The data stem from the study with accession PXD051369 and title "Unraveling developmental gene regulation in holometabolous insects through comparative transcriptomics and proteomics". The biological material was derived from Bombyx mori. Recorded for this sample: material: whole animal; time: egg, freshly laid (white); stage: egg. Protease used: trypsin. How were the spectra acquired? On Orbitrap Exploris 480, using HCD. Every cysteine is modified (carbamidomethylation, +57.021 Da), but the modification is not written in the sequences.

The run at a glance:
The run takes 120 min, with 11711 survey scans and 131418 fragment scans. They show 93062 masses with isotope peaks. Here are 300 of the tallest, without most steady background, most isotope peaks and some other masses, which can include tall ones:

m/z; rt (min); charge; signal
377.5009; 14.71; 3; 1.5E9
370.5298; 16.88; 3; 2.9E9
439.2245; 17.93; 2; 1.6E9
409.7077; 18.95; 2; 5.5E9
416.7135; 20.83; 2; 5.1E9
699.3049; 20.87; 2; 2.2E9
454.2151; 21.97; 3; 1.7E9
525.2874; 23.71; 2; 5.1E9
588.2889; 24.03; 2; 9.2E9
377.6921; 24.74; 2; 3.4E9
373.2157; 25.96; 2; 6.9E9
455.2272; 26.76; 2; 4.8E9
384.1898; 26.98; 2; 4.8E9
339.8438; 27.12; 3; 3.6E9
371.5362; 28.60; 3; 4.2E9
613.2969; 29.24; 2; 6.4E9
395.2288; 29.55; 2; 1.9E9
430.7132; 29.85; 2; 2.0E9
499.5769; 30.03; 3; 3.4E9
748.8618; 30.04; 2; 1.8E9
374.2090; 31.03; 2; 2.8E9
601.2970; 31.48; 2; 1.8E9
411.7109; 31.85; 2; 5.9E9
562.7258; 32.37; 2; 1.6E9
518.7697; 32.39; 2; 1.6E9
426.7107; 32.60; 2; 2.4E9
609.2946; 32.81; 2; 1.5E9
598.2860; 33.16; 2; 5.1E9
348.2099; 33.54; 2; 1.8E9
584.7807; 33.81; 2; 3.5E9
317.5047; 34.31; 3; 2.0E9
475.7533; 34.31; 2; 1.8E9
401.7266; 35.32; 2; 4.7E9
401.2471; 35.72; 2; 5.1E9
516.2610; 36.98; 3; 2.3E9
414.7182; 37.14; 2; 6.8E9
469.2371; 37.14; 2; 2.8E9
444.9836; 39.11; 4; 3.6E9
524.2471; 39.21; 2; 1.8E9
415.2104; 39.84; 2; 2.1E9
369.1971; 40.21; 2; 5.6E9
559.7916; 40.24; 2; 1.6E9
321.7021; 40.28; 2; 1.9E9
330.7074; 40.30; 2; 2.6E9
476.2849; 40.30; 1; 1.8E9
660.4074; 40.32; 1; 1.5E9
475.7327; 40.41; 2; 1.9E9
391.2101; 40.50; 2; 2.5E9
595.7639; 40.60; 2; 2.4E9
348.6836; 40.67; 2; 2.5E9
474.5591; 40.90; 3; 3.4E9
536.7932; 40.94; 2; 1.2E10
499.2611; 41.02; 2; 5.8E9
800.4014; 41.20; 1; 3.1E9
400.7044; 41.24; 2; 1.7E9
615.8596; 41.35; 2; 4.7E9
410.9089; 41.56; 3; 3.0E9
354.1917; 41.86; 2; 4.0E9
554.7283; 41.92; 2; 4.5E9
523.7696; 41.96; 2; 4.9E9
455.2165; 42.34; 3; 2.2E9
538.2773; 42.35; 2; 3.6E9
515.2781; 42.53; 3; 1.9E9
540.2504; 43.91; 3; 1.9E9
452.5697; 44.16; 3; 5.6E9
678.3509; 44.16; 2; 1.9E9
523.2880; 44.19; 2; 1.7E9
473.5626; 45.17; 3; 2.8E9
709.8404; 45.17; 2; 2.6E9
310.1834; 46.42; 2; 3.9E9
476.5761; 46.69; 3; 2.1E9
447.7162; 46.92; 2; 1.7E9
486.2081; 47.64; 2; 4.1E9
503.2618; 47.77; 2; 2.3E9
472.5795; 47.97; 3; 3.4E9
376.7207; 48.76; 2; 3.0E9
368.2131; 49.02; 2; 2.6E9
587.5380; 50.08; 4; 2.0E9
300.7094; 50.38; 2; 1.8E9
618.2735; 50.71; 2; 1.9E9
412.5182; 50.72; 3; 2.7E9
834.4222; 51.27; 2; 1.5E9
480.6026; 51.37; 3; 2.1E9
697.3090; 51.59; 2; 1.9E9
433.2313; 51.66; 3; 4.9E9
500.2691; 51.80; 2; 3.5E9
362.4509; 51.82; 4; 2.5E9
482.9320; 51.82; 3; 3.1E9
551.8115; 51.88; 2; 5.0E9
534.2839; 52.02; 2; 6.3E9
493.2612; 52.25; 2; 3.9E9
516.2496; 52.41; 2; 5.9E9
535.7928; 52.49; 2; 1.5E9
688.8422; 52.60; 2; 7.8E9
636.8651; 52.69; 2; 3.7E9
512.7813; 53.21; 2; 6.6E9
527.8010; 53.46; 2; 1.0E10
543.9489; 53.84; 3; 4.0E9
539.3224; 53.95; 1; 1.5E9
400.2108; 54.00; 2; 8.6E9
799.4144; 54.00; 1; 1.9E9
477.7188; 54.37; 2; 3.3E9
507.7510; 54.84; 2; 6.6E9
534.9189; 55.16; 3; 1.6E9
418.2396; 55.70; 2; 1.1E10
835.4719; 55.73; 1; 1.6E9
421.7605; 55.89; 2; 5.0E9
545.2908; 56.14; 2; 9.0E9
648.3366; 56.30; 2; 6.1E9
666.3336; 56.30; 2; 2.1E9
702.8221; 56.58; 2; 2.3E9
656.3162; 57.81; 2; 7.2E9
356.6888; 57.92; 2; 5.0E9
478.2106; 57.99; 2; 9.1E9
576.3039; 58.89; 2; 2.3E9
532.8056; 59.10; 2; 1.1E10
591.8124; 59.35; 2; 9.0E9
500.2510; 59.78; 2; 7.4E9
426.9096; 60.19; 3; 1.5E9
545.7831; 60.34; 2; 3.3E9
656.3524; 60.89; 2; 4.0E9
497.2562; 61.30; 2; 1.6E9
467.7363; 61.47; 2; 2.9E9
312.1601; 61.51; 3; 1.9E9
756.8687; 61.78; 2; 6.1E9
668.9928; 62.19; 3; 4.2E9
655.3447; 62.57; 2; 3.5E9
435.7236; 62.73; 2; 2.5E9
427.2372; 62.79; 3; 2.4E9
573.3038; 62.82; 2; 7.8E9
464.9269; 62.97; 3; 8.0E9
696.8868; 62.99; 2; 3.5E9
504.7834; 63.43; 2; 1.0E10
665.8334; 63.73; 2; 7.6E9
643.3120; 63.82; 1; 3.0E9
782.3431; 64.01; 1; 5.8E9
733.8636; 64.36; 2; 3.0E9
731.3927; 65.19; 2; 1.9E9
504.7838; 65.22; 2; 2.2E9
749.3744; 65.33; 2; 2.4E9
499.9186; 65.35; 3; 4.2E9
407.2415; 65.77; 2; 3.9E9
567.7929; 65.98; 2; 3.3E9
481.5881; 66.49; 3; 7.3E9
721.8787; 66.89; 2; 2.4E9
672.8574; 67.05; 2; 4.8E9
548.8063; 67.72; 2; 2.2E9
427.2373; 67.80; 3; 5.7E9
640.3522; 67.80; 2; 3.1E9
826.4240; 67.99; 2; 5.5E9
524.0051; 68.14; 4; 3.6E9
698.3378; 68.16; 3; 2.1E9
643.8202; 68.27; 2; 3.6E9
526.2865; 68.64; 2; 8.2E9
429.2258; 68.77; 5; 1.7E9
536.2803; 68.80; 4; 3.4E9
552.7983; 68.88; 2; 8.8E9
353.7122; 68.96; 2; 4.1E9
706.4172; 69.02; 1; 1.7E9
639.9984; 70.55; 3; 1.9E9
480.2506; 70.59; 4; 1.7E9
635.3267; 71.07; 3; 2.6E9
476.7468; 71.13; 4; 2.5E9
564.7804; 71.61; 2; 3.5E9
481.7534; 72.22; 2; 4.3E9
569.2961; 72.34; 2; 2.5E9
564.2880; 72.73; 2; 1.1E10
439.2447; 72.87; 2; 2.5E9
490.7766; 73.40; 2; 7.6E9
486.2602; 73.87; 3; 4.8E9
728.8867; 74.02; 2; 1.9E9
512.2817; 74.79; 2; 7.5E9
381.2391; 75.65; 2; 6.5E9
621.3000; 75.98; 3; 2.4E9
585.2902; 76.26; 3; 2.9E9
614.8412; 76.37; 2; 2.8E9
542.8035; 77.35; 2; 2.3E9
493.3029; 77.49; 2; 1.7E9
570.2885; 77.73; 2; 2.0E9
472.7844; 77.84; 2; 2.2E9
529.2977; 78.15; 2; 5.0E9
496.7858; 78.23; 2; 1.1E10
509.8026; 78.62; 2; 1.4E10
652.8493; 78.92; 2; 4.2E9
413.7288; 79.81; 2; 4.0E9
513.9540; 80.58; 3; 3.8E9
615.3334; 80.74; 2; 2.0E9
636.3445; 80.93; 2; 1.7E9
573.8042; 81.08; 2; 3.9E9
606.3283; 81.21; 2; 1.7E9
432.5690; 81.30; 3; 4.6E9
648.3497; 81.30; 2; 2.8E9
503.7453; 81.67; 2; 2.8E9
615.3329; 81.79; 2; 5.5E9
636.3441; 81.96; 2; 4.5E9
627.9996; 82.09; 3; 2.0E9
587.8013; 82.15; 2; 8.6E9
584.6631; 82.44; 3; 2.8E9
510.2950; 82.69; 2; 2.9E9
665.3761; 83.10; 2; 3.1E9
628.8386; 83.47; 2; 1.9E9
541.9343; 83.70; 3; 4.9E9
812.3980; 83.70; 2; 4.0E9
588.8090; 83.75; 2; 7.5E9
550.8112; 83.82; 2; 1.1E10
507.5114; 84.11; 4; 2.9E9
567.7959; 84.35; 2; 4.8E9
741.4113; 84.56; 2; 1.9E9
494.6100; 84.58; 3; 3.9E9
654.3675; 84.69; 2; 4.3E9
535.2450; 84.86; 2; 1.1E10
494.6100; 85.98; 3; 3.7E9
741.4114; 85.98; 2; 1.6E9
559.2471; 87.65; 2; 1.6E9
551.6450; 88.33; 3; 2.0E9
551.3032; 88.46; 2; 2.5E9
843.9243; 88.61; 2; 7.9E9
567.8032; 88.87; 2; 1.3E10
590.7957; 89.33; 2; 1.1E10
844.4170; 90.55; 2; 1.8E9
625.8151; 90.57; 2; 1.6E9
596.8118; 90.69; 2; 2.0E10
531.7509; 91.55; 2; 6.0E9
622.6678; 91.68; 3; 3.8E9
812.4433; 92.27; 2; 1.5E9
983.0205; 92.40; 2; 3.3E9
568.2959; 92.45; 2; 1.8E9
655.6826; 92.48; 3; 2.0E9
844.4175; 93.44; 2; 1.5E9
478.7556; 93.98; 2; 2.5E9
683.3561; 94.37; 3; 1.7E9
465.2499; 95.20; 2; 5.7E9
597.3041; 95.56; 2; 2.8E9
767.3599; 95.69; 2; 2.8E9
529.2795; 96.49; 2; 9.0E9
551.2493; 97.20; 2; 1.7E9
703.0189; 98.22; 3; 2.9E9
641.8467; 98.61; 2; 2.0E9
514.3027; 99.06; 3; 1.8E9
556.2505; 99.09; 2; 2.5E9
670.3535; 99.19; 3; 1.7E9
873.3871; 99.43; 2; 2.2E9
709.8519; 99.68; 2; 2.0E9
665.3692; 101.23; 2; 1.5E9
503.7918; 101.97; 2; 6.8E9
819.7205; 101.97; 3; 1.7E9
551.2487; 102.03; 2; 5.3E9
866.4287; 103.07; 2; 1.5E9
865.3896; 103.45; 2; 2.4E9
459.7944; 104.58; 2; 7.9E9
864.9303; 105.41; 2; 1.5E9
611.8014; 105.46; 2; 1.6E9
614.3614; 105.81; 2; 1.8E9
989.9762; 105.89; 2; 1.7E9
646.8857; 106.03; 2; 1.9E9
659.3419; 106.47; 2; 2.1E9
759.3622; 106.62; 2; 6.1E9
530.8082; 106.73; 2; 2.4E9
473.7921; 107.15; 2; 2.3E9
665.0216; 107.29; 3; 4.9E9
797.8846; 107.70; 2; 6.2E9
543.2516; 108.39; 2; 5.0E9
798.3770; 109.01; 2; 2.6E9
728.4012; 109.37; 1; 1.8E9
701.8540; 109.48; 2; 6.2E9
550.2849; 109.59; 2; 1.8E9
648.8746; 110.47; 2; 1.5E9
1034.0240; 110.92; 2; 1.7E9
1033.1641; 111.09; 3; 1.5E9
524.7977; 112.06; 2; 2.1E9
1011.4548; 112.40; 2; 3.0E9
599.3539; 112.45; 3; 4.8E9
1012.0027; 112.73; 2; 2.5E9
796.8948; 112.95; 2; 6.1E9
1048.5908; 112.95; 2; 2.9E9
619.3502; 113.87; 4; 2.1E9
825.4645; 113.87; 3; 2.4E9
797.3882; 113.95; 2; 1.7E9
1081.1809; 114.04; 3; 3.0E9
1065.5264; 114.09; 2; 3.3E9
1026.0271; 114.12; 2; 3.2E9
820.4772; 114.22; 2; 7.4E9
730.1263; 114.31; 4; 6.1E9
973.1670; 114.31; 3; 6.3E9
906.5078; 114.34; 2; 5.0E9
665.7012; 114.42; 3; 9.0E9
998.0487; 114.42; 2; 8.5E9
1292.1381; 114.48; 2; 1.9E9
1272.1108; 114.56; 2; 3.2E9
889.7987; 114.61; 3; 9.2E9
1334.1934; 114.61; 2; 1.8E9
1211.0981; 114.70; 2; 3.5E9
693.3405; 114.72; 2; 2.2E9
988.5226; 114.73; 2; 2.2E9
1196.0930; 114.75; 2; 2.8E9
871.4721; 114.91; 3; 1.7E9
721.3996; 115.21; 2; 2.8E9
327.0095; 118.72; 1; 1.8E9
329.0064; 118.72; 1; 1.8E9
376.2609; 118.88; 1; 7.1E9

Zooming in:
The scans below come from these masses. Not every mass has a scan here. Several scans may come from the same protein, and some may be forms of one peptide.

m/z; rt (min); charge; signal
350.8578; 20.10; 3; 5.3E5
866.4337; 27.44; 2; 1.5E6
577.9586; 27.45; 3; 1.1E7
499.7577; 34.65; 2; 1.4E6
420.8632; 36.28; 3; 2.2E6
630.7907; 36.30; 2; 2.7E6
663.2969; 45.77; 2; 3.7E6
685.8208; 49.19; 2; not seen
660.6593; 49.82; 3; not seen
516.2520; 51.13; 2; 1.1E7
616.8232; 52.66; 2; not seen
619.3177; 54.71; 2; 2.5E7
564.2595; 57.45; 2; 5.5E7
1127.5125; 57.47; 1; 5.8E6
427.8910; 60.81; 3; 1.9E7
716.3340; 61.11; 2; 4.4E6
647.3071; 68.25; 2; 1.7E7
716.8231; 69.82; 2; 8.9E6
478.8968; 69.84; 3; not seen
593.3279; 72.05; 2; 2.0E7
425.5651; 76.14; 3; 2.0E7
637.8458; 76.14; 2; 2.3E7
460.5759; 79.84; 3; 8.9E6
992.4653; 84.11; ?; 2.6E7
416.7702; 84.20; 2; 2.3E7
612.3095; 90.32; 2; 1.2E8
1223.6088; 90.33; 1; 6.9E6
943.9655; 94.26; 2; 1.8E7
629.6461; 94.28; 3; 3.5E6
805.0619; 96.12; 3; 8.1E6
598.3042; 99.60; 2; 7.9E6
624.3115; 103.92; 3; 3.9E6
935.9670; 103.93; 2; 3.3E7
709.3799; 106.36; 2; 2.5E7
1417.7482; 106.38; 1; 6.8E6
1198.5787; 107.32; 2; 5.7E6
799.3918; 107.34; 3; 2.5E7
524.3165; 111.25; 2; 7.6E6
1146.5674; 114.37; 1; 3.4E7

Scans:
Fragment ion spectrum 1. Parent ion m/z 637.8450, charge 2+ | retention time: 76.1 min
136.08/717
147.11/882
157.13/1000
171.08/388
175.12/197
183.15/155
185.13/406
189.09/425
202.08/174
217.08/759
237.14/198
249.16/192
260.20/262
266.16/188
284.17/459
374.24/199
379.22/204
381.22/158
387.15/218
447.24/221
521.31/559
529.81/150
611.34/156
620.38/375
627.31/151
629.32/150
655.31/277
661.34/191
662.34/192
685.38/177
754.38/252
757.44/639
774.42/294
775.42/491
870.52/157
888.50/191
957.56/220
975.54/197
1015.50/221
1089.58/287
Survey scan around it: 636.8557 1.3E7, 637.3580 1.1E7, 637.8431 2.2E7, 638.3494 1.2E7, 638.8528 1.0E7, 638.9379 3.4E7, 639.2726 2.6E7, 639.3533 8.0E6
Putative peptide: TDTSLHVFNLK [near certain]
Explained peaks:
147.11 → y1+
189.09 → a2+
217.08 → b2+
237.14 → internal HV
260.20 → y2+
374.24 → y3+
379.22 → y6++
387.15 → b4-H2O+
521.31 → y4+
529.81 → y9++
620.38 → y5+
627.31 → a6+
655.31 → b6+
754.38 → b7+
757.44 → y6+
870.52 → y7+
957.56 → y8+
1015.50 → b9+

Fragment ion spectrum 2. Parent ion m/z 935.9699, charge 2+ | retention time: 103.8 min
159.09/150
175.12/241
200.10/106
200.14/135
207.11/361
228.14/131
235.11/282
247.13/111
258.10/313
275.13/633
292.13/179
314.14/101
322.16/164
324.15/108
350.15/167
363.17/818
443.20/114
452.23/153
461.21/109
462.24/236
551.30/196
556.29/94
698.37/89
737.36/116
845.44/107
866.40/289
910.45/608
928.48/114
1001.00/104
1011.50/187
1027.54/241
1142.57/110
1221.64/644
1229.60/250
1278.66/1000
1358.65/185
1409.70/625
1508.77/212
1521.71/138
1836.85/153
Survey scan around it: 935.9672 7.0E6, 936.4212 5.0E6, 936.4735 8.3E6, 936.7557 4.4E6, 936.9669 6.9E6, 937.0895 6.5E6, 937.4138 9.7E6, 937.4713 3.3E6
Putative peptide: AYQVMGPLTPQEFYAR [near certain]
Explained peaks:
175.12 → y1+
200.14 → internal QV-CO
207.11 → a2+
228.14 → internal QV
235.11 → b2+
292.13 → internal YQ
363.17 → b3+
462.24 → b4+
556.29 → y4+
910.45 → y7+
1011.50 → y8+
1221.64 → y10+
1278.66 → y11+
1409.70 → y12+
1508.77 → y13+

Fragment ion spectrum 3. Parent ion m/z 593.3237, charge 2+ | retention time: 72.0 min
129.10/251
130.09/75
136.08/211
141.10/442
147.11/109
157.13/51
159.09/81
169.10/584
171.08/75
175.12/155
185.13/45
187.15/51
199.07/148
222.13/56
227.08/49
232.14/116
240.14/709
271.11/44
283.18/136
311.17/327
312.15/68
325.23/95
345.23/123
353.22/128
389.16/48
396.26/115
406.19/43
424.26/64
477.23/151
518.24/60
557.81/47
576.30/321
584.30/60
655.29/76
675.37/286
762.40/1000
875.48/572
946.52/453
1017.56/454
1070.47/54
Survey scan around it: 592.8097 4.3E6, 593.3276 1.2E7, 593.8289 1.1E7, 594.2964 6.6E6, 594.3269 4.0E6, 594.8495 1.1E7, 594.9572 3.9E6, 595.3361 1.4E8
Putative peptide: APAALSVVACAR [very likely]
Explained peaks:
141.10 → a2+
157.13 → internal AL-CO
169.10 → b2+
175.12 → y1+
185.13 → internal AL
222.13 → b3-H2O+
240.14 → b3+
283.18 → a4+
311.17 → b4+
353.22 → internal PAAL
389.16 → y3-NH3+
396.26 → a5+
406.19 → y3+
424.26 → b5+
477.23 → y4+
557.81 → y11++
576.30 → y5+
675.37 → y6+
762.40 → y7+
875.48 → y8+
946.52 → y9+
1017.56 → y10+

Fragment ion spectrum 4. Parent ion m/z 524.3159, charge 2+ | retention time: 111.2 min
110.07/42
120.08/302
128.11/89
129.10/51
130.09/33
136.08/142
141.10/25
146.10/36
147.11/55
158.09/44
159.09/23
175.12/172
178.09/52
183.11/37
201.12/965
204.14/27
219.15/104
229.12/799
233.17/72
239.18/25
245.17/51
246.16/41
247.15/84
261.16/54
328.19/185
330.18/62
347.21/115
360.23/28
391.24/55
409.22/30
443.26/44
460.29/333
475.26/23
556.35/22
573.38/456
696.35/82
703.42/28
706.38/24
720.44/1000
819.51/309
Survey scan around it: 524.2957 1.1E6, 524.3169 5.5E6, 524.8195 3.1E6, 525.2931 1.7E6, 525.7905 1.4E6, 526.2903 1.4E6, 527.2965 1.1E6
Putative peptide: DLVFILTAR [near certain]
Explained peaks:
120.08 → immonium F
158.09 → y1-NH3+
175.12 → y1+
201.12 → a2+
219.15 → internal VF-CO
229.12 → b2+
233.17 → internal FI-CO
246.16 → y2+
247.15 → internal VF
261.16 → internal FI
328.19 → b3+
330.18 → y3-NH3+
347.21 → y3+
360.23 → internal LVF
443.26 → y4-NH3+
460.29 → y4+
475.26 → b4+
556.35 → y5-NH3+
573.38 → y5+
703.42 → y6-NH3+
720.44 → y6+
819.51 → y7+

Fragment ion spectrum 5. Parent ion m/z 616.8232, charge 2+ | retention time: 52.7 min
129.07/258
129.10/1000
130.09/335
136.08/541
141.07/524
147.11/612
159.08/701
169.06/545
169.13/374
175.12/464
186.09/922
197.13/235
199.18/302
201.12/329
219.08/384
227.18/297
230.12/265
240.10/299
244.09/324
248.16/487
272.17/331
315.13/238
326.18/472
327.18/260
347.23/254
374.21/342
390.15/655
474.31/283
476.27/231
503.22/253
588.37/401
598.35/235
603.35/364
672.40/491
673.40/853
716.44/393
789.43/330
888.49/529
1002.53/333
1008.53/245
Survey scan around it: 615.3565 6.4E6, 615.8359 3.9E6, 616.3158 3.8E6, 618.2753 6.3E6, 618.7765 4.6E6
Putative peptide: TGANGDLEVVTR with an M+1 precursor [near certain]
Explained peaks:
141.07 → b2-H2O+
159.08 → b2+
175.12 → y1+
230.12 → b3+
474.31 → y4+
603.35 → y5+
716.44 → y6+
888.49 → y8+
1002.53 → y9+

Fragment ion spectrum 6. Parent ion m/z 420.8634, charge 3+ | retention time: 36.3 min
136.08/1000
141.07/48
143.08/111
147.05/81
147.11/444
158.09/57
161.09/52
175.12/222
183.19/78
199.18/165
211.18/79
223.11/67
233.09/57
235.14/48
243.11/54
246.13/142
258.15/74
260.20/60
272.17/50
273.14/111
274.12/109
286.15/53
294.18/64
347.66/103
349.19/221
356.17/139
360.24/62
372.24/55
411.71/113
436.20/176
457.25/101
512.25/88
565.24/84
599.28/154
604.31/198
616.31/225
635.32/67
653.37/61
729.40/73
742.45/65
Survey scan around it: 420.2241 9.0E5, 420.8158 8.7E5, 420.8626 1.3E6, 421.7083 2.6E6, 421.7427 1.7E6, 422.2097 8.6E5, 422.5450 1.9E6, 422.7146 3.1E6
Putative peptide: KCFPESYSSR [near certain]
Explained peaks:
136.08 → immonium Y
158.09 → y1-NH3+
175.12 → y1+
349.19 → y3+
436.20 → b3+
512.25 → y4+
599.28 → y5+

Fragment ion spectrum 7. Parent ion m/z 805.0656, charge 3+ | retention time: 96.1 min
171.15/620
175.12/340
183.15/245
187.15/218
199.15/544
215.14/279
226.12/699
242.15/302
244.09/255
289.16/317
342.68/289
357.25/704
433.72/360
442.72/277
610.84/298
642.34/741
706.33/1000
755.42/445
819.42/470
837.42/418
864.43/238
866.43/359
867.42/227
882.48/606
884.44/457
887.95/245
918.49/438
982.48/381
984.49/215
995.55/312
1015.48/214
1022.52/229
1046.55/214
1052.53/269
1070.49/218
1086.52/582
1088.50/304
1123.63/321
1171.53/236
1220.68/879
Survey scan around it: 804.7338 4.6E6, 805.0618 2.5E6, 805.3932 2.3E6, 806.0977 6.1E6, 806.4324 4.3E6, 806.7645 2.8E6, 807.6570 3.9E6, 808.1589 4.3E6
Putative peptide: ENNPYGHLYTLQYLGNM(ox)VGGR with an M+1 precursor [very likely]
Explained peaks:
175.12 → y1+
244.09 → b2+
289.16 → y3+
642.34 → y7-CH4SO+
706.33 → y7+
755.42 → y8-CH4SO+
819.42 → y8+
918.49 → y9-CH4SO+
982.48 → y9+
1046.55 → y10-CH4SO+
1171.53 → b10-H2O+

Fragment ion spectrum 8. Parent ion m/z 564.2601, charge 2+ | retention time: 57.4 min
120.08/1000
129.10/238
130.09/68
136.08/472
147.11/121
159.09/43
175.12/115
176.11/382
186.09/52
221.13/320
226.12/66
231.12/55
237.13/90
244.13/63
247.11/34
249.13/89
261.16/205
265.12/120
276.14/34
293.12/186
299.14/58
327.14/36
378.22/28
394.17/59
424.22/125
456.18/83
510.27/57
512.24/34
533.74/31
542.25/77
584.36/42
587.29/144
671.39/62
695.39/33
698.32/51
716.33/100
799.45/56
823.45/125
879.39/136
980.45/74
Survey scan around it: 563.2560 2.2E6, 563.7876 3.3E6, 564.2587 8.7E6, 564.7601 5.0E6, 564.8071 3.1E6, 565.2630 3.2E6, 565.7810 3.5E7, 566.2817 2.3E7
Putative peptide: FTYEYYNK [near certain]
Explained peaks:
120.08 → immonium F
129.10 → y1-H2O+
130.09 → y1-NH3+
136.08 → immonium Y
147.11 → y1+
221.13 → a2+
231.12 → b2-H2O+
237.13 → internal TY-CO
244.13 → y2-NH3+
247.11 → internal TY-H2O
249.13 → b2+
261.16 → y2+
265.12 → internal TY
293.12 → internal YE
299.14 → internal YY-CO
327.14 → internal YY
394.17 → internal TYE
424.22 → y3+
456.18 → internal YEY
587.29 → y4+
698.32 → y5-H2O+
716.33 → y5+
879.39 → y6+
980.45 → y7+

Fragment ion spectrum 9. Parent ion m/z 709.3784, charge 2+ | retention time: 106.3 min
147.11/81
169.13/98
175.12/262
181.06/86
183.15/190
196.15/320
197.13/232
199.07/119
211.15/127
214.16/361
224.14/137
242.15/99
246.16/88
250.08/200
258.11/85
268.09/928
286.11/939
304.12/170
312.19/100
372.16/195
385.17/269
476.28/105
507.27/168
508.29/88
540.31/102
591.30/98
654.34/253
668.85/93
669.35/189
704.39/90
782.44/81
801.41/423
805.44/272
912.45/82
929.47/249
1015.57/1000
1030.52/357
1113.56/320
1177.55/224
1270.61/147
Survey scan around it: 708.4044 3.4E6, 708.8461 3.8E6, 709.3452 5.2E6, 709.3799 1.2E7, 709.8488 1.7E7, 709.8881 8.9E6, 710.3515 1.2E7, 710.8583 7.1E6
Putative peptide: (ac)-SSSVPLTLDELSK [near certain]
Explained peaks:
147.11 → y1+
199.07 → b2-H2O+
286.11 → b3-H2O+
304.12 → b3+
312.19 → internal PLT
385.17 → b4-H2O+
476.28 → y4+
508.29 → y9++
540.31 → internal PLTLD
591.30 → y5+
669.35 → internal PLTLDE
704.39 → y6+
805.44 → y7+
1015.57 → y9+
Probably co-isolated: QIM(ox)TQFFNFAR (2+, m/z 709.85): y1+ 175.12, b2+ 242.15, y2+ 246.16, y4+ 507.27, y5+ 654.34, y6+ 801.41, y7+ 929.47, y8+ 1030.52, y9+ 1177.55

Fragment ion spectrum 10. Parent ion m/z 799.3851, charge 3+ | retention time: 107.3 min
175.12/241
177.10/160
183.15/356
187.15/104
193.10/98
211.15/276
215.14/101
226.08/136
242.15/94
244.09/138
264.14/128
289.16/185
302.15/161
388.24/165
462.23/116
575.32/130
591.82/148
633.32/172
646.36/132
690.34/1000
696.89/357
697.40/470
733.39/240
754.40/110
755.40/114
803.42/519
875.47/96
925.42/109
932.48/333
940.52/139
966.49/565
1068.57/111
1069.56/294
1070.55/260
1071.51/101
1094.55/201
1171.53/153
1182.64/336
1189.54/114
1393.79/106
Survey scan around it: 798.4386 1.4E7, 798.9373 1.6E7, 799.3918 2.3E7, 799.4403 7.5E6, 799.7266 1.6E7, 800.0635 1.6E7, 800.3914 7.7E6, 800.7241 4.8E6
Putative peptide: ENNPYGHLYTLQYLGNMVGGR [very likely]
Explained peaks:
175.12 → y1+
187.15 → internal TL-CO
215.14 → internal TL
226.08 → b2-H2O+
242.15 → internal LQ
244.09 → b2+
289.16 → y3+
388.24 → y4+
633.32 → y6+
690.34 → y7+
803.42 → y8+
925.42 → b8+
966.49 → y9+
1094.55 → y10+
1171.53 → b10-H2O+
1189.54 → b10+
Probably co-isolated: GYGDYGYAGLGYDIGAASALEASR (3+, m/z 799.71): y4+ 462.23, y5+ 575.32, y6+ 646.36, y7+ 733.39, y9+ 875.47, y10+ 932.48

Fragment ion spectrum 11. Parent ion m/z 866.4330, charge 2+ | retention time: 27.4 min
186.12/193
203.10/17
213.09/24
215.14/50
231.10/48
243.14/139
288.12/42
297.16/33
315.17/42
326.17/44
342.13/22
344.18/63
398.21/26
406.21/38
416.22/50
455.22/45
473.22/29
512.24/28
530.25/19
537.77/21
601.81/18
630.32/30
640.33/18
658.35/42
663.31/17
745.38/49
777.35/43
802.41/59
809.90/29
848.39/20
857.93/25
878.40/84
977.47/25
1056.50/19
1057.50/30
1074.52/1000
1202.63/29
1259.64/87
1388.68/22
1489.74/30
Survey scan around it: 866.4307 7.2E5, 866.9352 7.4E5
Putative peptide: IETEGKPVTNQESSGR [near certain]
Explained peaks:
186.12 → internal GK
203.10 → internal ET-CO
213.09 → internal ET-H2O
215.14 → a2+
231.10 → internal ET
243.14 → b2+
288.12 → internal TEG
297.16 → internal EGK-H2O
315.17 → internal EGK
326.17 → b3-H2O+
344.18 → b3+
406.21 → y4+
416.22 → internal TEGK
455.22 → b4-H2O+
473.22 → b4+
512.24 → b5-H2O+
530.25 → b5+
537.77 → y10++
601.81 → y11++
630.32 → y12++
640.33 → b6-H2O+
658.35 → b6+
663.31 → y6+
745.38 → y14++
777.35 → y7+
809.90 → y15++
857.93 → precursor-NH3++
878.40 → y8+
977.47 → y9+
1056.50 → y10-H2O+
1057.50 → y10-NH3+
1074.52 → y10+
1202.63 → y11+
1259.64 → y12+
1388.68 → y13+
1489.74 → y14+

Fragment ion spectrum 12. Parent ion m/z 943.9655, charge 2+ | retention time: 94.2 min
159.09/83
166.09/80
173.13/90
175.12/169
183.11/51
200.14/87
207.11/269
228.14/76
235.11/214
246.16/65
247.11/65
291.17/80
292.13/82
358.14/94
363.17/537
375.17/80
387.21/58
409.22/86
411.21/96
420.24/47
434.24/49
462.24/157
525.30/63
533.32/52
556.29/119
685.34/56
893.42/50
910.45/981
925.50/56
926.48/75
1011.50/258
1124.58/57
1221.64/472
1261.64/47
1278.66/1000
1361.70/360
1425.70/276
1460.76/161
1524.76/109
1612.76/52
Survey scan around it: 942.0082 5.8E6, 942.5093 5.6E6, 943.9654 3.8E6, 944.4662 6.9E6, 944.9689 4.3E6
Against scan 2, this peptide measures about 15.99 Da heavier. Recurring here: scan 2's b3+, b4+, y1+, y4+, y7+, y8+, y10+ and y11+. Shifted by that mass: that scan's y12+ to 1425.70, y13+ to 1524.76.
Putative peptide: AYQVM(ox)GPLTPQEFYAR [near certain]
Explained peaks:
175.12 → y1+
200.14 → internal QV-CO
207.11 → a2+
228.14 → internal QV
235.11 → b2+
246.16 → y2+
247.11 → internal VM(ox)
292.13 → internal YQ
363.17 → b3+
375.17 → internal QVM(ox)
409.22 → y3+
434.24 → a4+
462.24 → b4+
556.29 → y4+
685.34 → y5+
893.42 → y7-NH3+
910.45 → y7+
1011.50 → y8+
1124.58 → y9+
1221.64 → y10+
1261.64 → y11-NH3+
1278.66 → y11+
1361.70 → y12-CH4SO+
1425.70 → y12+
1460.76 → y13-CH4SO+
1524.76 → y13+

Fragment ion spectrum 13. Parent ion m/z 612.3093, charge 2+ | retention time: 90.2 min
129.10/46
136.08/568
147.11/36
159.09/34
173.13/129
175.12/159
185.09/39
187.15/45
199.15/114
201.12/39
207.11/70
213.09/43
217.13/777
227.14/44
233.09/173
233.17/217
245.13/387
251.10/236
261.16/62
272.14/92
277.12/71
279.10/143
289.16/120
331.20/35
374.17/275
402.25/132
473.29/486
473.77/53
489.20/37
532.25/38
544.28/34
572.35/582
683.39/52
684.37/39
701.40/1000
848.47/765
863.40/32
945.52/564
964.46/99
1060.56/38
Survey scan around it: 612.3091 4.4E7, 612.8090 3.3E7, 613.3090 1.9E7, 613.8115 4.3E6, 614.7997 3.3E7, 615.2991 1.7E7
Putative peptide: YDPFEVAINR [near certain]
Explained peaks:
136.08 → immonium Y
175.12 → y1+
185.09 → internal DP-CO
213.09 → internal DP
217.13 → internal PF-CO
245.13 → internal PF
251.10 → a2+
272.14 → y2-NH3+
277.12 → internal FE
279.10 → b2+
289.16 → y2+
374.17 → internal PFE
402.25 → y3+
473.29 → y4+
489.20 → internal DPFE
544.28 → internal PFEVA
572.35 → y5+
683.39 → y6-H2O+
684.37 → y6-NH3+
701.40 → y6+
848.47 → y7+
945.52 → y8+
1060.56 → y9+

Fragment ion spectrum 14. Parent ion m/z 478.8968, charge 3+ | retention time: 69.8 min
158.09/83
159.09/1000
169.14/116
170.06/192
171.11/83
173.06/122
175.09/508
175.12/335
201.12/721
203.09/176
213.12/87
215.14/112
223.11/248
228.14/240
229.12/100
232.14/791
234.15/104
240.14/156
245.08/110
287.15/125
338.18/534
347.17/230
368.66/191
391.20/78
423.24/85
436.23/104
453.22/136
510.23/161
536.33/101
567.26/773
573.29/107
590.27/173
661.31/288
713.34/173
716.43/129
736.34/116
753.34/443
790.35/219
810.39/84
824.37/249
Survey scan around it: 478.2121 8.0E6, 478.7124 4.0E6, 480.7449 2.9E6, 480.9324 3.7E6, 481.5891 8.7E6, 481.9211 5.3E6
Putative peptide: NGLEDLEAHDYR with an M+3 precursor [very likely] / N(deam)GLEDLEAHDYR with an M+2 precursor [long shot]
Either deamidation, or the instrument picked a heavier isotope.
Explained peaks, taking the likeliest candidate:
158.09 → y1-NH3+
175.12 → y1+
338.18 → y2+
453.22 → y3+
590.27 → y4+
661.31 → y5+
790.35 → y6+

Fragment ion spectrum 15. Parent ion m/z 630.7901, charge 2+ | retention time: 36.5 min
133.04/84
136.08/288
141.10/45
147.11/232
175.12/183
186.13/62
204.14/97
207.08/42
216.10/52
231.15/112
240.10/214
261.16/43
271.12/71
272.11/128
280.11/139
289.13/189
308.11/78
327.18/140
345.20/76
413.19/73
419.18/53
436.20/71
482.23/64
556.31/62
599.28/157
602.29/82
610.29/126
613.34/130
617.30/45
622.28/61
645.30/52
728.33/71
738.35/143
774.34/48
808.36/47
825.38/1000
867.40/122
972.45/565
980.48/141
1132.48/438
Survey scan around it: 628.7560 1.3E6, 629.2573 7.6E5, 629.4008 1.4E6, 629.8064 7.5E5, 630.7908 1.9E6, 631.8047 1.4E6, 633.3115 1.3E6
Same neutral mass as scan 6, in a different charge state and at about the same time. Recurring here: that scan's b3+, y1+ and y5+.
Putative peptide: KCFPESYSSR [near certain]
Explained peaks:
133.04 → immonium C(cam)
136.08 → immonium Y
175.12 → y1+
271.12 → b2-H2O+
272.11 → b2-NH3+
280.11 → internal CF-CO
289.13 → b2+
308.11 → internal CF
413.19 → y7++
419.18 → b3-NH3+
436.20 → b3+
599.28 → y5+
622.28 → precursor-NH3++
728.33 → y6+
808.36 → y7-NH3+
825.38 → y7+
972.45 → y8+
1132.48 → y9+

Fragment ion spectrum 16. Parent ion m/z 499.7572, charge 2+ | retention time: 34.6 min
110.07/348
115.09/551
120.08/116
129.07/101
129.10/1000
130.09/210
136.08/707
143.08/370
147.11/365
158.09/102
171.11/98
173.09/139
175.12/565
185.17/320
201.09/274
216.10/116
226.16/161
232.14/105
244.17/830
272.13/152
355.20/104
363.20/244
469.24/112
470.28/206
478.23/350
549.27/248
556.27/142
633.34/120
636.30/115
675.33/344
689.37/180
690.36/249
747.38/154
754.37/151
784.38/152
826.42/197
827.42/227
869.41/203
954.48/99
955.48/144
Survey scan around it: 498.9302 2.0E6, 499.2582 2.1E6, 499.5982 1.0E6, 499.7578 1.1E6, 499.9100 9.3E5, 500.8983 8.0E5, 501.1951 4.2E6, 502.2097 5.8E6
Putative peptide: KDFYAEPK with an M+1 precursor [near certain]
Explained peaks:
120.08 → immonium F
129.10 → y1-H2O+
130.09 → y1-NH3+
136.08 → immonium Y
147.11 → y1+
226.16 → y2-H2O+
244.17 → y2+
355.20 → y3-H2O+
363.20 → a3+
754.37 → y6+
869.41 → y7+

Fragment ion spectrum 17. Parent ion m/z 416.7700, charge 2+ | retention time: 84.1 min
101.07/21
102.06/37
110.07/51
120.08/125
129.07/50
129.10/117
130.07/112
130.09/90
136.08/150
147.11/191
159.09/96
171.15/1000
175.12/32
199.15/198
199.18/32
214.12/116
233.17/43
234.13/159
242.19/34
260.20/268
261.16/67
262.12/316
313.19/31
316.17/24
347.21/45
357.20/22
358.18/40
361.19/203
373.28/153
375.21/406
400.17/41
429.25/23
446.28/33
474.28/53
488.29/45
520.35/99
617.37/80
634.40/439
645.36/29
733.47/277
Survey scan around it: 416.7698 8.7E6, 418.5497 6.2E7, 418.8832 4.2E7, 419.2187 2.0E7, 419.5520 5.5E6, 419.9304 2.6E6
Putative peptide: VVNFLLK [near certain]
Explained peaks:
120.08 → immonium F
129.10 → y1-H2O+
130.09 → y1-NH3+
147.11 → y1+
171.15 → a2+
199.15 → b2+
214.12 → internal VN
233.17 → internal FL-CO
234.13 → internal NF-CO
242.19 → y2-H2O+
260.20 → y2+
261.16 → internal FL
262.12 → internal NF
313.19 → b3+
361.19 → internal VNF
373.28 → y3+
375.21 → internal NFL
474.28 → internal VNFL
488.29 → internal NFLL
520.35 → y4+
617.37 → y5-NH3+
634.40 → y5+
733.47 → y6+

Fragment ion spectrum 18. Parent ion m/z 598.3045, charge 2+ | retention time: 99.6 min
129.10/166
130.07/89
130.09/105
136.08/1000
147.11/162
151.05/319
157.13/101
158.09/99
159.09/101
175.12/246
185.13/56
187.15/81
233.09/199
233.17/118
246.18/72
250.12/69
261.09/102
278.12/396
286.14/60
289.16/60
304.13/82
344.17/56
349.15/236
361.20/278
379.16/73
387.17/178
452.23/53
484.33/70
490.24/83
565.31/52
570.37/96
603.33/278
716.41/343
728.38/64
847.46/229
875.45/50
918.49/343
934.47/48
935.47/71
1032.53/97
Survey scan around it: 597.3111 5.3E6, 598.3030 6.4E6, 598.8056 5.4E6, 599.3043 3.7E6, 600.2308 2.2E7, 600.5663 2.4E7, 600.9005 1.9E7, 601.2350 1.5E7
Putative peptide: YNAMILEWR [near certain]
Explained peaks:
136.08 → immonium Y
158.09 → y1-NH3+
159.09 → immonium W
175.12 → y1+
250.12 → a2+
261.09 → b2-NH3+
278.12 → b2+
349.15 → b3+
361.20 → y2+
490.24 → y3+
603.33 → y4+
716.41 → y5+
847.46 → y6+
918.49 → y7+
1032.53 → y8+

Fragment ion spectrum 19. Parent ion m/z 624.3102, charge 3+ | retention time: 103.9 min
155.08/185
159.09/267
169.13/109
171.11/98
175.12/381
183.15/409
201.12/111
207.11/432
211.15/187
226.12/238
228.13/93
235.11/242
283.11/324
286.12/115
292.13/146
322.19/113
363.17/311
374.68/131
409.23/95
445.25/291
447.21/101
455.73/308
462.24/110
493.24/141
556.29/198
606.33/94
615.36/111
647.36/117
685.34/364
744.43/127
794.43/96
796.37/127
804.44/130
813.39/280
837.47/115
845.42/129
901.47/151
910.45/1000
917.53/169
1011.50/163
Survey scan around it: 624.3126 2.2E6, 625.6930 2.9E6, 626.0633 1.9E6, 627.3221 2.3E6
The same neutral mass as scan 2, at another charge and at about the same time. Shared peaks include scan 2's b2+, b3+, b4+, y1+, y4+, y7+ and y8+.
Putative peptide: AYQVMGPLTPQEFYAR [very likely]
Explained peaks:
155.08 → internal GP
175.12 → y1+
183.15 → internal PL-CO
207.11 → a2+
211.15 → internal PL
226.12 → internal PQ
228.13 → internal QV
235.11 → b2+
286.12 → internal MGP
292.13 → internal YQ
363.17 → b3+
409.23 → y3+
447.21 → y7-NH3++
455.73 → y7++
462.24 → b4+
556.29 → y4+
685.34 → y5+
796.37 → y6-NH3+
813.39 → y6+
910.45 → y7+
1011.50 → y8+

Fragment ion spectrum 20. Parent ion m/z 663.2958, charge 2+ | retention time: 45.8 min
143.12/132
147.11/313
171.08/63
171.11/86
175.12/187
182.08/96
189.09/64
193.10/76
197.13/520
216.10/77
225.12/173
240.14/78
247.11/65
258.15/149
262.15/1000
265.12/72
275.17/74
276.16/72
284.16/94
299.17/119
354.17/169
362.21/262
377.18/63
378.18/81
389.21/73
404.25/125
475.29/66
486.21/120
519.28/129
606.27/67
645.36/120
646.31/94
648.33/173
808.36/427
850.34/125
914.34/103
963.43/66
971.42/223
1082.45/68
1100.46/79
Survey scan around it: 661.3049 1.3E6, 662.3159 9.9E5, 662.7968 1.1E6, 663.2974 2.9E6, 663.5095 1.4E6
Putative peptide: GLQIDEGSGM(diox)MR [long shot] / GLQIDEGSGMM(diox)R [long shot]
Positional isomers that this scan does not fully resolve.
Explained peaks, taking the likeliest candidate:
143.12 → a2+
171.11 → b2+
175.12 → y1+
299.17 → b3+
914.34 → y8+

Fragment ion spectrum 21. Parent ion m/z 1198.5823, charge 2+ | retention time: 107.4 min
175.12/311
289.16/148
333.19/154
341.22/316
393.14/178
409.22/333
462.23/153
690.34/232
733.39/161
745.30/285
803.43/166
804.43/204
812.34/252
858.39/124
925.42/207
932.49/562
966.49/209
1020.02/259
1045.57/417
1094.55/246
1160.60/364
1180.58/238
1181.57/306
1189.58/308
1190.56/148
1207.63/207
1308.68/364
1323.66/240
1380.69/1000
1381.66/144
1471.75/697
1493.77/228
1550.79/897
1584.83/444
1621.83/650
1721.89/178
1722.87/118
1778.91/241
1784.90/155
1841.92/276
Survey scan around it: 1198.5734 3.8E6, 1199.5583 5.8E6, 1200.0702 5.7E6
Same neutral mass as scan 10, at another charge and at about the same time. Shared peaks include scan 10's b8+, y1+, y3+, y7+, y8+, y9+ and y10+.
Putative peptide: ENNPYGHLYTLQYLGNMVGGR [near certain]
Explained peaks:
175.12 → y1+
289.16 → y3+
690.34 → y7+
803.43 → y8+
812.34 → b7+
925.42 → b8+
966.49 → y9+
1020.02 → y18++
1094.55 → y10+
1189.58 → precursor-H2O++
1207.63 → y11+
1308.68 → y12+
1471.75 → y13+
1584.83 → y14+
1721.89 → y15+
1778.91 → y16+
Probably co-isolated: GYGDYGYAGLGYDIGAASALEASR (2+, m/z 1199.06): y3+ 333.19, b4+ 393.14, y4+ 462.23, y7+ 733.39, y8+ 804.43, y10+ 932.49, y11+ 1045.57, y12+ 1160.60, y13+ 1323.66, y14+ 1380.69, y15+ 1493.77, y16+ 1550.79, y17+ 1621.83, y18+ 1784.90, y19+ 1841.92

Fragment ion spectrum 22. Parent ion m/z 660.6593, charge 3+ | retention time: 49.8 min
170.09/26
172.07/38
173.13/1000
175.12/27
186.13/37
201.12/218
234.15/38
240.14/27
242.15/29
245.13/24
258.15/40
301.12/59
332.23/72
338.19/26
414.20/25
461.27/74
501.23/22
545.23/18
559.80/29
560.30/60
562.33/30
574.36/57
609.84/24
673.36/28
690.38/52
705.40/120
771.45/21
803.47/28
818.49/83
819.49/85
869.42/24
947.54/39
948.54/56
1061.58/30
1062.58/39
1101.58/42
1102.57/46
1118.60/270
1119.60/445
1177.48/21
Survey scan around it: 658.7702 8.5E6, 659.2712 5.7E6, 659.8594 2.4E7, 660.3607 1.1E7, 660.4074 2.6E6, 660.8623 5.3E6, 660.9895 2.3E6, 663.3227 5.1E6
Putative peptide: EKVTSDASDDEIQNTISK [very likely]
Explained peaks:
234.15 → y2+
240.14 → b2-H2O+
258.15 → b2+
562.33 → y5+
673.36 → y6-NH3+
690.38 → y6+
803.47 → y7+
Probably co-isolated: TVGNEIMIEGKK (2+, m/z 659.86): b2+ 201.12, y3+ 332.23, y4+ 461.27, b5+ 501.23, y5+ 574.36, y6+ 705.40, y7+ 818.49, y8+ 947.54, y9+ 1061.58, y10+ 1118.60

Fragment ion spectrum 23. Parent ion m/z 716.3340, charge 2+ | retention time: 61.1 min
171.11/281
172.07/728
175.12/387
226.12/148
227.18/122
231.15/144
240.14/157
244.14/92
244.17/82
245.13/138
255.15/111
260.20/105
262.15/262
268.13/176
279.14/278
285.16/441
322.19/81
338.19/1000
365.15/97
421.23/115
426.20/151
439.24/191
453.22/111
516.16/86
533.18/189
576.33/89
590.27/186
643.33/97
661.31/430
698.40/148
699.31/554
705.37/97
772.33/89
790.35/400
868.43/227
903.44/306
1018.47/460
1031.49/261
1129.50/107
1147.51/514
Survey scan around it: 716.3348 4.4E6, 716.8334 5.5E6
Putative peptide: NGLEDLEAHDYR [near certain]
Explained peaks:
171.11 → internal GL
172.07 → b2+
175.12 → y1+
268.13 → b3-NH3+
285.16 → b3+
338.19 → y2+
590.27 → y4+
661.31 → y5+
790.35 → y6+
903.44 → y7+
1018.47 → y8+
1129.50 → y9-H2O+
1147.51 → y9+

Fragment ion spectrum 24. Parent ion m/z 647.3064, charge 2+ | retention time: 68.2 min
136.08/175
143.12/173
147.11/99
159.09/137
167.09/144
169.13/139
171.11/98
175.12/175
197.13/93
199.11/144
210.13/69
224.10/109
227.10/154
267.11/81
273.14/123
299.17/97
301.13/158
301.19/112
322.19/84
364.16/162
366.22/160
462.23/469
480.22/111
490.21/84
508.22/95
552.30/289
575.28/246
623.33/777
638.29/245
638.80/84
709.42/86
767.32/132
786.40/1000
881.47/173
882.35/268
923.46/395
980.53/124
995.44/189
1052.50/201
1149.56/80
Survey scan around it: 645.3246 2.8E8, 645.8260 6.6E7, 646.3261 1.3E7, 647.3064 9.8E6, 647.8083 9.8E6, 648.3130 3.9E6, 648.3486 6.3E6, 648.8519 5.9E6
Putative peptide: GLQIDEGSGMMR [very likely]
Explained peaks:
143.12 → a2+
171.11 → b2+
175.12 → y1+
299.17 → b3+
767.32 → y7+
882.35 → y8+
995.44 → y9+

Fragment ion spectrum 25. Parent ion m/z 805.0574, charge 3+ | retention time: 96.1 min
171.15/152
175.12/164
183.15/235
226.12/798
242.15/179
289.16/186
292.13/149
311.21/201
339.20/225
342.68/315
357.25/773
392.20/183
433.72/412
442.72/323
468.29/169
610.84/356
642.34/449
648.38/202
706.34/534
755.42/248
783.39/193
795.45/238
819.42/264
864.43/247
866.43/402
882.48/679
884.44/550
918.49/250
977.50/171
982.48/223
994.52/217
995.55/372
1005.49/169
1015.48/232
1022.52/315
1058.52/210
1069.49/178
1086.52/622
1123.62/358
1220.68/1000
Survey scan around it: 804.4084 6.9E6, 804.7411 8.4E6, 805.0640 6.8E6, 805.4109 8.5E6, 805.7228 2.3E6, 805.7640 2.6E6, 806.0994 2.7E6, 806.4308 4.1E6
Putative peptide: ENNPYGHLYTLQYLGNM(ox)VGGR with an M+1 precursor [very likely]
Explained peaks:
175.12 → y1+
289.16 → y3+
642.34 → y7-CH4SO+
706.34 → y7+
755.42 → y8-CH4SO+
783.39 → precursor-CH4SO+++
819.42 → y8+
918.49 → y9-CH4SO+
982.48 → y9+

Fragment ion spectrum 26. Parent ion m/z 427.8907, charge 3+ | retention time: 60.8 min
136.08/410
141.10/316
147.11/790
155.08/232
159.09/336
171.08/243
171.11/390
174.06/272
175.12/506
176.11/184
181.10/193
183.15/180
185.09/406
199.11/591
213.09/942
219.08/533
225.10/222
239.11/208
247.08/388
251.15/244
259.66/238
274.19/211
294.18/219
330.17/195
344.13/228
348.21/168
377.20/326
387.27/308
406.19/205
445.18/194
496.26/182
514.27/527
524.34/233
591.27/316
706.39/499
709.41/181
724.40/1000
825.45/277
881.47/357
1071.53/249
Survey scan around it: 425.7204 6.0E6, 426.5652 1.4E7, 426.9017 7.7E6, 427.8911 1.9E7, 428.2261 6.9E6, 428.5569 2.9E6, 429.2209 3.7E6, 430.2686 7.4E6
Putative peptide: LPDMTPLHTEK [near certain]
Explained peaks:
147.11 → y1+
183.15 → a2+
344.13 → internal PDM
348.21 → internal PLH
377.20 → y3+
445.18 → internal PDMT
496.26 → y4-H2O+
514.27 → y4+
724.40 → y6+
825.45 → y7+
1071.53 → y9+

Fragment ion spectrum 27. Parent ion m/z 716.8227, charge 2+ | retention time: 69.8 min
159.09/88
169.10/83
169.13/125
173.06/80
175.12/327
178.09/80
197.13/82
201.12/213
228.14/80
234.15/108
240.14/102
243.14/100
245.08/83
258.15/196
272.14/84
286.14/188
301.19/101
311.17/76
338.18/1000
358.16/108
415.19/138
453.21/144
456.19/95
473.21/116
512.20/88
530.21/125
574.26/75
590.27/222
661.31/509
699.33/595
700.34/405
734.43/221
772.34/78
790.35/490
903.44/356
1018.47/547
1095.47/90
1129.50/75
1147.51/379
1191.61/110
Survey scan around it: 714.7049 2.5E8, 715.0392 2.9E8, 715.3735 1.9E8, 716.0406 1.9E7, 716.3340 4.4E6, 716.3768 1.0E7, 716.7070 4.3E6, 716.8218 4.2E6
Against scan 23, the neutral mass is about 0.98 Da heavier. Shared peaks include scan 23's y1+, y2+, y4+, y5+, y6+, y7+, y8+ and y9+. Moved by the same mass: scan 23's b3+ to 286.14.
Putative peptide: N(deam)GLEDLEAHDYR [near certain]
Explained peaks:
173.06 → b2+
175.12 → y1+
243.14 → internal LE
245.08 → internal ED
258.15 → a3+
286.14 → b3+
338.18 → y2+
358.16 → internal LED
415.19 → b4+
453.21 → y3+
512.20 → b5-H2O+
530.21 → b5+
574.26 → y9++
590.27 → y4+
661.31 → y5+
772.34 → b7+
790.35 → y6+
903.44 → y7+
1018.47 → y8+
1095.47 → b10+
1129.50 → y9-H2O+
1147.51 → y9+

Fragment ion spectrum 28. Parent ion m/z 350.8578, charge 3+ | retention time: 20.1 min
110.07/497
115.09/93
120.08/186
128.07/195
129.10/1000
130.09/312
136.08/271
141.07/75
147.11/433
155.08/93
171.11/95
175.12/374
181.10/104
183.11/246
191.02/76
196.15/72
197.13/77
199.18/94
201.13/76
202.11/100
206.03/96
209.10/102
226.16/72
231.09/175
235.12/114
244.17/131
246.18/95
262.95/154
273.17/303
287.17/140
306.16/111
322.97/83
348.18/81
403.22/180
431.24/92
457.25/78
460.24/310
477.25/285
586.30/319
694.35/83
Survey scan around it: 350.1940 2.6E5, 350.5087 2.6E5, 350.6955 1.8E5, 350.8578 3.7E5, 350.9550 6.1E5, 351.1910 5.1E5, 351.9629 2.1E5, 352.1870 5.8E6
Putative peptide: EVKPHGPMR [near certain]
Explained peaks:
110.07 → immonium H
175.12 → y1+
201.13 → a2+
202.11 → y3++
306.16 → y2+
403.22 → y3+
460.24 → y4+
694.35 → y6+

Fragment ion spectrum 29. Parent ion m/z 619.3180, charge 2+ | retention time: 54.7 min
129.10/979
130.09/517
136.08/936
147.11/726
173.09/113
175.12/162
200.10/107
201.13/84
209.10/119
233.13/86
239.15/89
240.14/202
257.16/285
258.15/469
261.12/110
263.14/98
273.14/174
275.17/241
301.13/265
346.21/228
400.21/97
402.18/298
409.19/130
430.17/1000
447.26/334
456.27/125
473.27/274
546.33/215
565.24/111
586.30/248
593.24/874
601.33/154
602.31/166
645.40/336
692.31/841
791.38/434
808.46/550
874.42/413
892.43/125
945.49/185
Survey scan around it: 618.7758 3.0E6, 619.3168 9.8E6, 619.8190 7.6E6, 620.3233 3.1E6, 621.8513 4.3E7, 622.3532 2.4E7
Putative peptide: (ac)-SYHYVVTAQK [near certain]
Explained peaks:
129.10 → y1-H2O+
130.09 → y1-NH3+
136.08 → immonium Y
147.11 → y1+
173.09 → internal TA
200.10 → internal AQ
201.13 → internal VT
257.16 → y2-H2O+
258.15 → y2-NH3+
263.14 → internal YV
275.17 → y2+
346.21 → y3+
402.18 → a3+
430.17 → b3+
447.26 → y4+
473.27 → y8++
546.33 → y5+
565.24 → a4+
593.24 → b4+
645.40 → y6+
692.31 → b5+
791.38 → b6+
808.46 → y7+
874.42 → b7-H2O+
892.43 → b7+

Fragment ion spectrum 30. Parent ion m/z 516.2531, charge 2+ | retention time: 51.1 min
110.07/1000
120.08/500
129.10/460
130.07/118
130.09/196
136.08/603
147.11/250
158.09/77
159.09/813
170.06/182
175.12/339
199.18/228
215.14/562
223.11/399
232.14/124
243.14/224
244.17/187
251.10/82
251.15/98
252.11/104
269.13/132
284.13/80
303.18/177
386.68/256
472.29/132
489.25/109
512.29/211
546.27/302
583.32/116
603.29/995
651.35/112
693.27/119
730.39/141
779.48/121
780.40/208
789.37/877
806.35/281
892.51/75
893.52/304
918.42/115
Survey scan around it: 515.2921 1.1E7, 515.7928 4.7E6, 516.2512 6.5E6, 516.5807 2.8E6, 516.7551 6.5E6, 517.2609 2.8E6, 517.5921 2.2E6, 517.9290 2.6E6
Putative peptide: LEWGGGEAGR [near certain]
Explained peaks:
158.09 → y1-NH3+
159.09 → immonium W
175.12 → y1+
215.14 → a2+
232.14 → y2+
243.14 → b2+
303.18 → y3+
386.68 → y8-NH3++
489.25 → y5+
546.27 → y6+
603.29 → y7+
789.37 → y8+
918.42 → y9+

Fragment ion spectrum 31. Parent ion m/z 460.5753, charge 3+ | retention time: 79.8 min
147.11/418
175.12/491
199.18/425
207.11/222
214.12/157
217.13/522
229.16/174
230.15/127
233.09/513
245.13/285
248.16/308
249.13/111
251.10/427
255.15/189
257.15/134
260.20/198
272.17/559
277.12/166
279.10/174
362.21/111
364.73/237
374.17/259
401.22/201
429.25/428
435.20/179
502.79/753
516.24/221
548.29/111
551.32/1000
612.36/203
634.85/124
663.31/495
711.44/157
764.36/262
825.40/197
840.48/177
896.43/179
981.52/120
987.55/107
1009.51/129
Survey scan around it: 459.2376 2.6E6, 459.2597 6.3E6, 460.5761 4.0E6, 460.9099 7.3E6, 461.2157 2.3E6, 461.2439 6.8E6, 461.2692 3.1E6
Putative peptide: YDPFEVAINRR [near certain]
Explained peaks:
175.12 → y1+
251.10 → a2+
279.10 → b2+
364.73 → y6++
374.17 → internal PFE
429.25 → y7++
502.79 → y8++
551.32 → y9++
612.36 → y5-NH3+
711.44 → y6-NH3+
840.48 → y7-NH3+

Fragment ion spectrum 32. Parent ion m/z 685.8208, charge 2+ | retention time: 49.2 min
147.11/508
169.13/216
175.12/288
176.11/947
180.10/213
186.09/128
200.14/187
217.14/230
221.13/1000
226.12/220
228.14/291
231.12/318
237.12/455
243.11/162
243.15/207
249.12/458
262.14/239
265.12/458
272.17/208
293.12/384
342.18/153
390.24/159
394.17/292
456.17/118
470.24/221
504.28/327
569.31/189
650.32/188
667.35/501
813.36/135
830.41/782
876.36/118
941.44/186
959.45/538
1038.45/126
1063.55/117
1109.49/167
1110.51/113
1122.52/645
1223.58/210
Against scan 8, the neutral mass is about 243.12 Da heavier. Shared peaks include scan 8's b2+ and y1+. Shifted by that mass: that scan's y2+ to 504.28 (y4+ here), y3+ to 667.35 (y5+ here), y4+ to 830.41 (y6+ here), y5+ to 959.45 (y7+ here), y6+ to 1122.52 (y8+ here).
Putative peptide: FTYEYYNKDK [near certain]
Explained peaks:
147.11 → y1+
221.13 → a2+
231.12 → b2-H2O+
237.12 → internal TY-CO
243.15 → internal NK
249.12 → b2+
262.14 → y2+
265.12 → internal TY
293.12 → internal YE
390.24 → y3+
394.17 → b3-H2O+
504.28 → y4+
650.32 → y5-NH3+
667.35 → y5+
830.41 → y6+
941.44 → y7-H2O+
959.45 → y7+
1109.49 → b8+
1122.52 → y8+
1223.58 → y9+

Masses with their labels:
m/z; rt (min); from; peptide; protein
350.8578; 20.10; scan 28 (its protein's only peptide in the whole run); EVKPHGPMR; Trafficking protein particle complex subunit 13 (A0A8R2APC4) (rests on one peptide)
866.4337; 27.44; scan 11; IETEGKPVTNQESSGR; Bleomycin hydrolase (A0A8R2AIQ6)
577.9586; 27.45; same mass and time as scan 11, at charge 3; IETEGKPVTNQESSGR; Bleomycin hydrolase (A0A8R2AIQ6)
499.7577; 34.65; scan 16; KDFYAEPK with an M+1 precursor; Bleomycin hydrolase (A0A8R2AIQ6)
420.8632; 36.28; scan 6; KCFPESYSSR; Bleomycin hydrolase (A0A8R2AIQ6)
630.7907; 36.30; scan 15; KCFPESYSSR; Bleomycin hydrolase (A0A8R2AIQ6)
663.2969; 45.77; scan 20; GLQIDEGSGM(diox)MR (only a guess); DNA damage-binding protein 1 (A0A8R2AJ91), if the peptide is right
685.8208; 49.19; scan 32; FTYEYYNKDK; Bleomycin hydrolase (A0A8R2AIQ6)
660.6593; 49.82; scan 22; EKVTSDASDDEIQNTISK; Bleomycin hydrolase (A0A8R2AIQ6)
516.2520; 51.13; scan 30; LEWGGGEAGR; DNA damage-binding protein 1 (A0A8R2AJ91)
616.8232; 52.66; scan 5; TGANGDLEVVTR with an M+1 precursor; DNA damage-binding protein 1 (A0A8R2AJ91)
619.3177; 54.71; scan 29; (ac)-SYHYVVTAQK; DNA damage-binding protein 1 (A0A8R2AJ91)
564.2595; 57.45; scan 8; FTYEYYNK; Bleomycin hydrolase (A0A8R2AIQ6)
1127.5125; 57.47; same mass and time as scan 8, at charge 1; FTYEYYNK; Bleomycin hydrolase (A0A8R2AIQ6)
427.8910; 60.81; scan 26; LPDMTPLHTEK; DNA damage-binding protein 1 (A0A8R2AJ91)
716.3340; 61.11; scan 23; NGLEDLEAHDYR; Bleomycin hydrolase (A0A8R2AIQ6)
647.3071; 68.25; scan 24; GLQIDEGSGMMR; DNA damage-binding protein 1 (A0A8R2AJ91)
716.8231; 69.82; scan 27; N(deam)GLEDLEAHDYR; Bleomycin hydrolase (A0A8R2AIQ6)
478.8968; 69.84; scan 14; NGLEDLEAHDYR with an M+3 precursor; Bleomycin hydrolase (A0A8R2AIQ6)
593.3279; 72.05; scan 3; APAALSVVACAR; DNA damage-binding protein 1 (A0A8R2AJ91)
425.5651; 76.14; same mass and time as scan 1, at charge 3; TDTSLHVFNLK; Bleomycin hydrolase (A0A8R2AIQ6)
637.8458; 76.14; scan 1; TDTSLHVFNLK; Bleomycin hydrolase (A0A8R2AIQ6)
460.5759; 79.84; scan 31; YDPFEVAINRR; Bleomycin hydrolase (A0A8R2AIQ6)
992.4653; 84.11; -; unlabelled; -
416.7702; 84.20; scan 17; VVNFLLK; Bleomycin hydrolase (A0A8R2AIQ6)
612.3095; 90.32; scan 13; YDPFEVAINR; Bleomycin hydrolase (A0A8R2AIQ6)
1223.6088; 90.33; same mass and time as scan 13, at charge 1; YDPFEVAINR; Bleomycin hydrolase (A0A8R2AIQ6)
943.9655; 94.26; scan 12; AYQVM(ox)GPLTPQEFYAR; Bleomycin hydrolase (A0A8R2AIQ6)
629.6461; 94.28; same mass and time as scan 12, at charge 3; AYQVM(ox)GPLTPQEFYAR; Bleomycin hydrolase (A0A8R2AIQ6)
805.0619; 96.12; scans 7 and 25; ENNPYGHLYTLQYLGNM(ox)VGGR with an M+1 precursor; Bleomycin hydrolase (A0A8R2AIQ6)
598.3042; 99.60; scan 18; YNAMILEWR; DNA damage-binding protein 1 (A0A8R2AJ91)
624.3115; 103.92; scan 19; AYQVMGPLTPQEFYAR; Bleomycin hydrolase (A0A8R2AIQ6)
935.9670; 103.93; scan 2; AYQVMGPLTPQEFYAR; Bleomycin hydrolase (A0A8R2AIQ6)
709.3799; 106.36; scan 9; (ac)-SSSVPLTLDELSK; Bleomycin hydrolase (A0A8R2AIQ6)
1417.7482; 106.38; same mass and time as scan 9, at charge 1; (ac)-SSSVPLTLDELSK; Bleomycin hydrolase (A0A8R2AIQ6)
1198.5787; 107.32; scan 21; ENNPYGHLYTLQYLGNMVGGR; Bleomycin hydrolase (A0A8R2AIQ6)
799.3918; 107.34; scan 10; ENNPYGHLYTLQYLGNMVGGR; Bleomycin hydrolase (A0A8R2AIQ6)
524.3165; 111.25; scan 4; DLVFILTAR; DNA damage-binding protein 1 (A0A8R2AJ91)
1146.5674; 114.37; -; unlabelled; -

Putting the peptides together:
- Scans 1, 2, 6, 7, 8, 9, 10, 11, 12, 13, 14, 15, 16, 17, 19, 21, 22, 23, 25, 27, 31 and 32: 14 peptides of Bleomycin hydrolase (A0A8R2AIQ6). These scans cover residues 2-14, 17-24, 35-45, 47-73, 133-139, 164-173, 195-212, 232-257, 277-297 and 337-348 of its 461 residues.
- Scans 3, 4, 5, 18, 24, 26, 29 and 30: 8 peptides of DNA damage-binding protein 1 (A0A8R2AJ91). These scans cover residues 2-11, 75-104, 495-506, 568-578, 740-749 and 1079-1090 of its 1108 residues. Scan 20 may belong here too.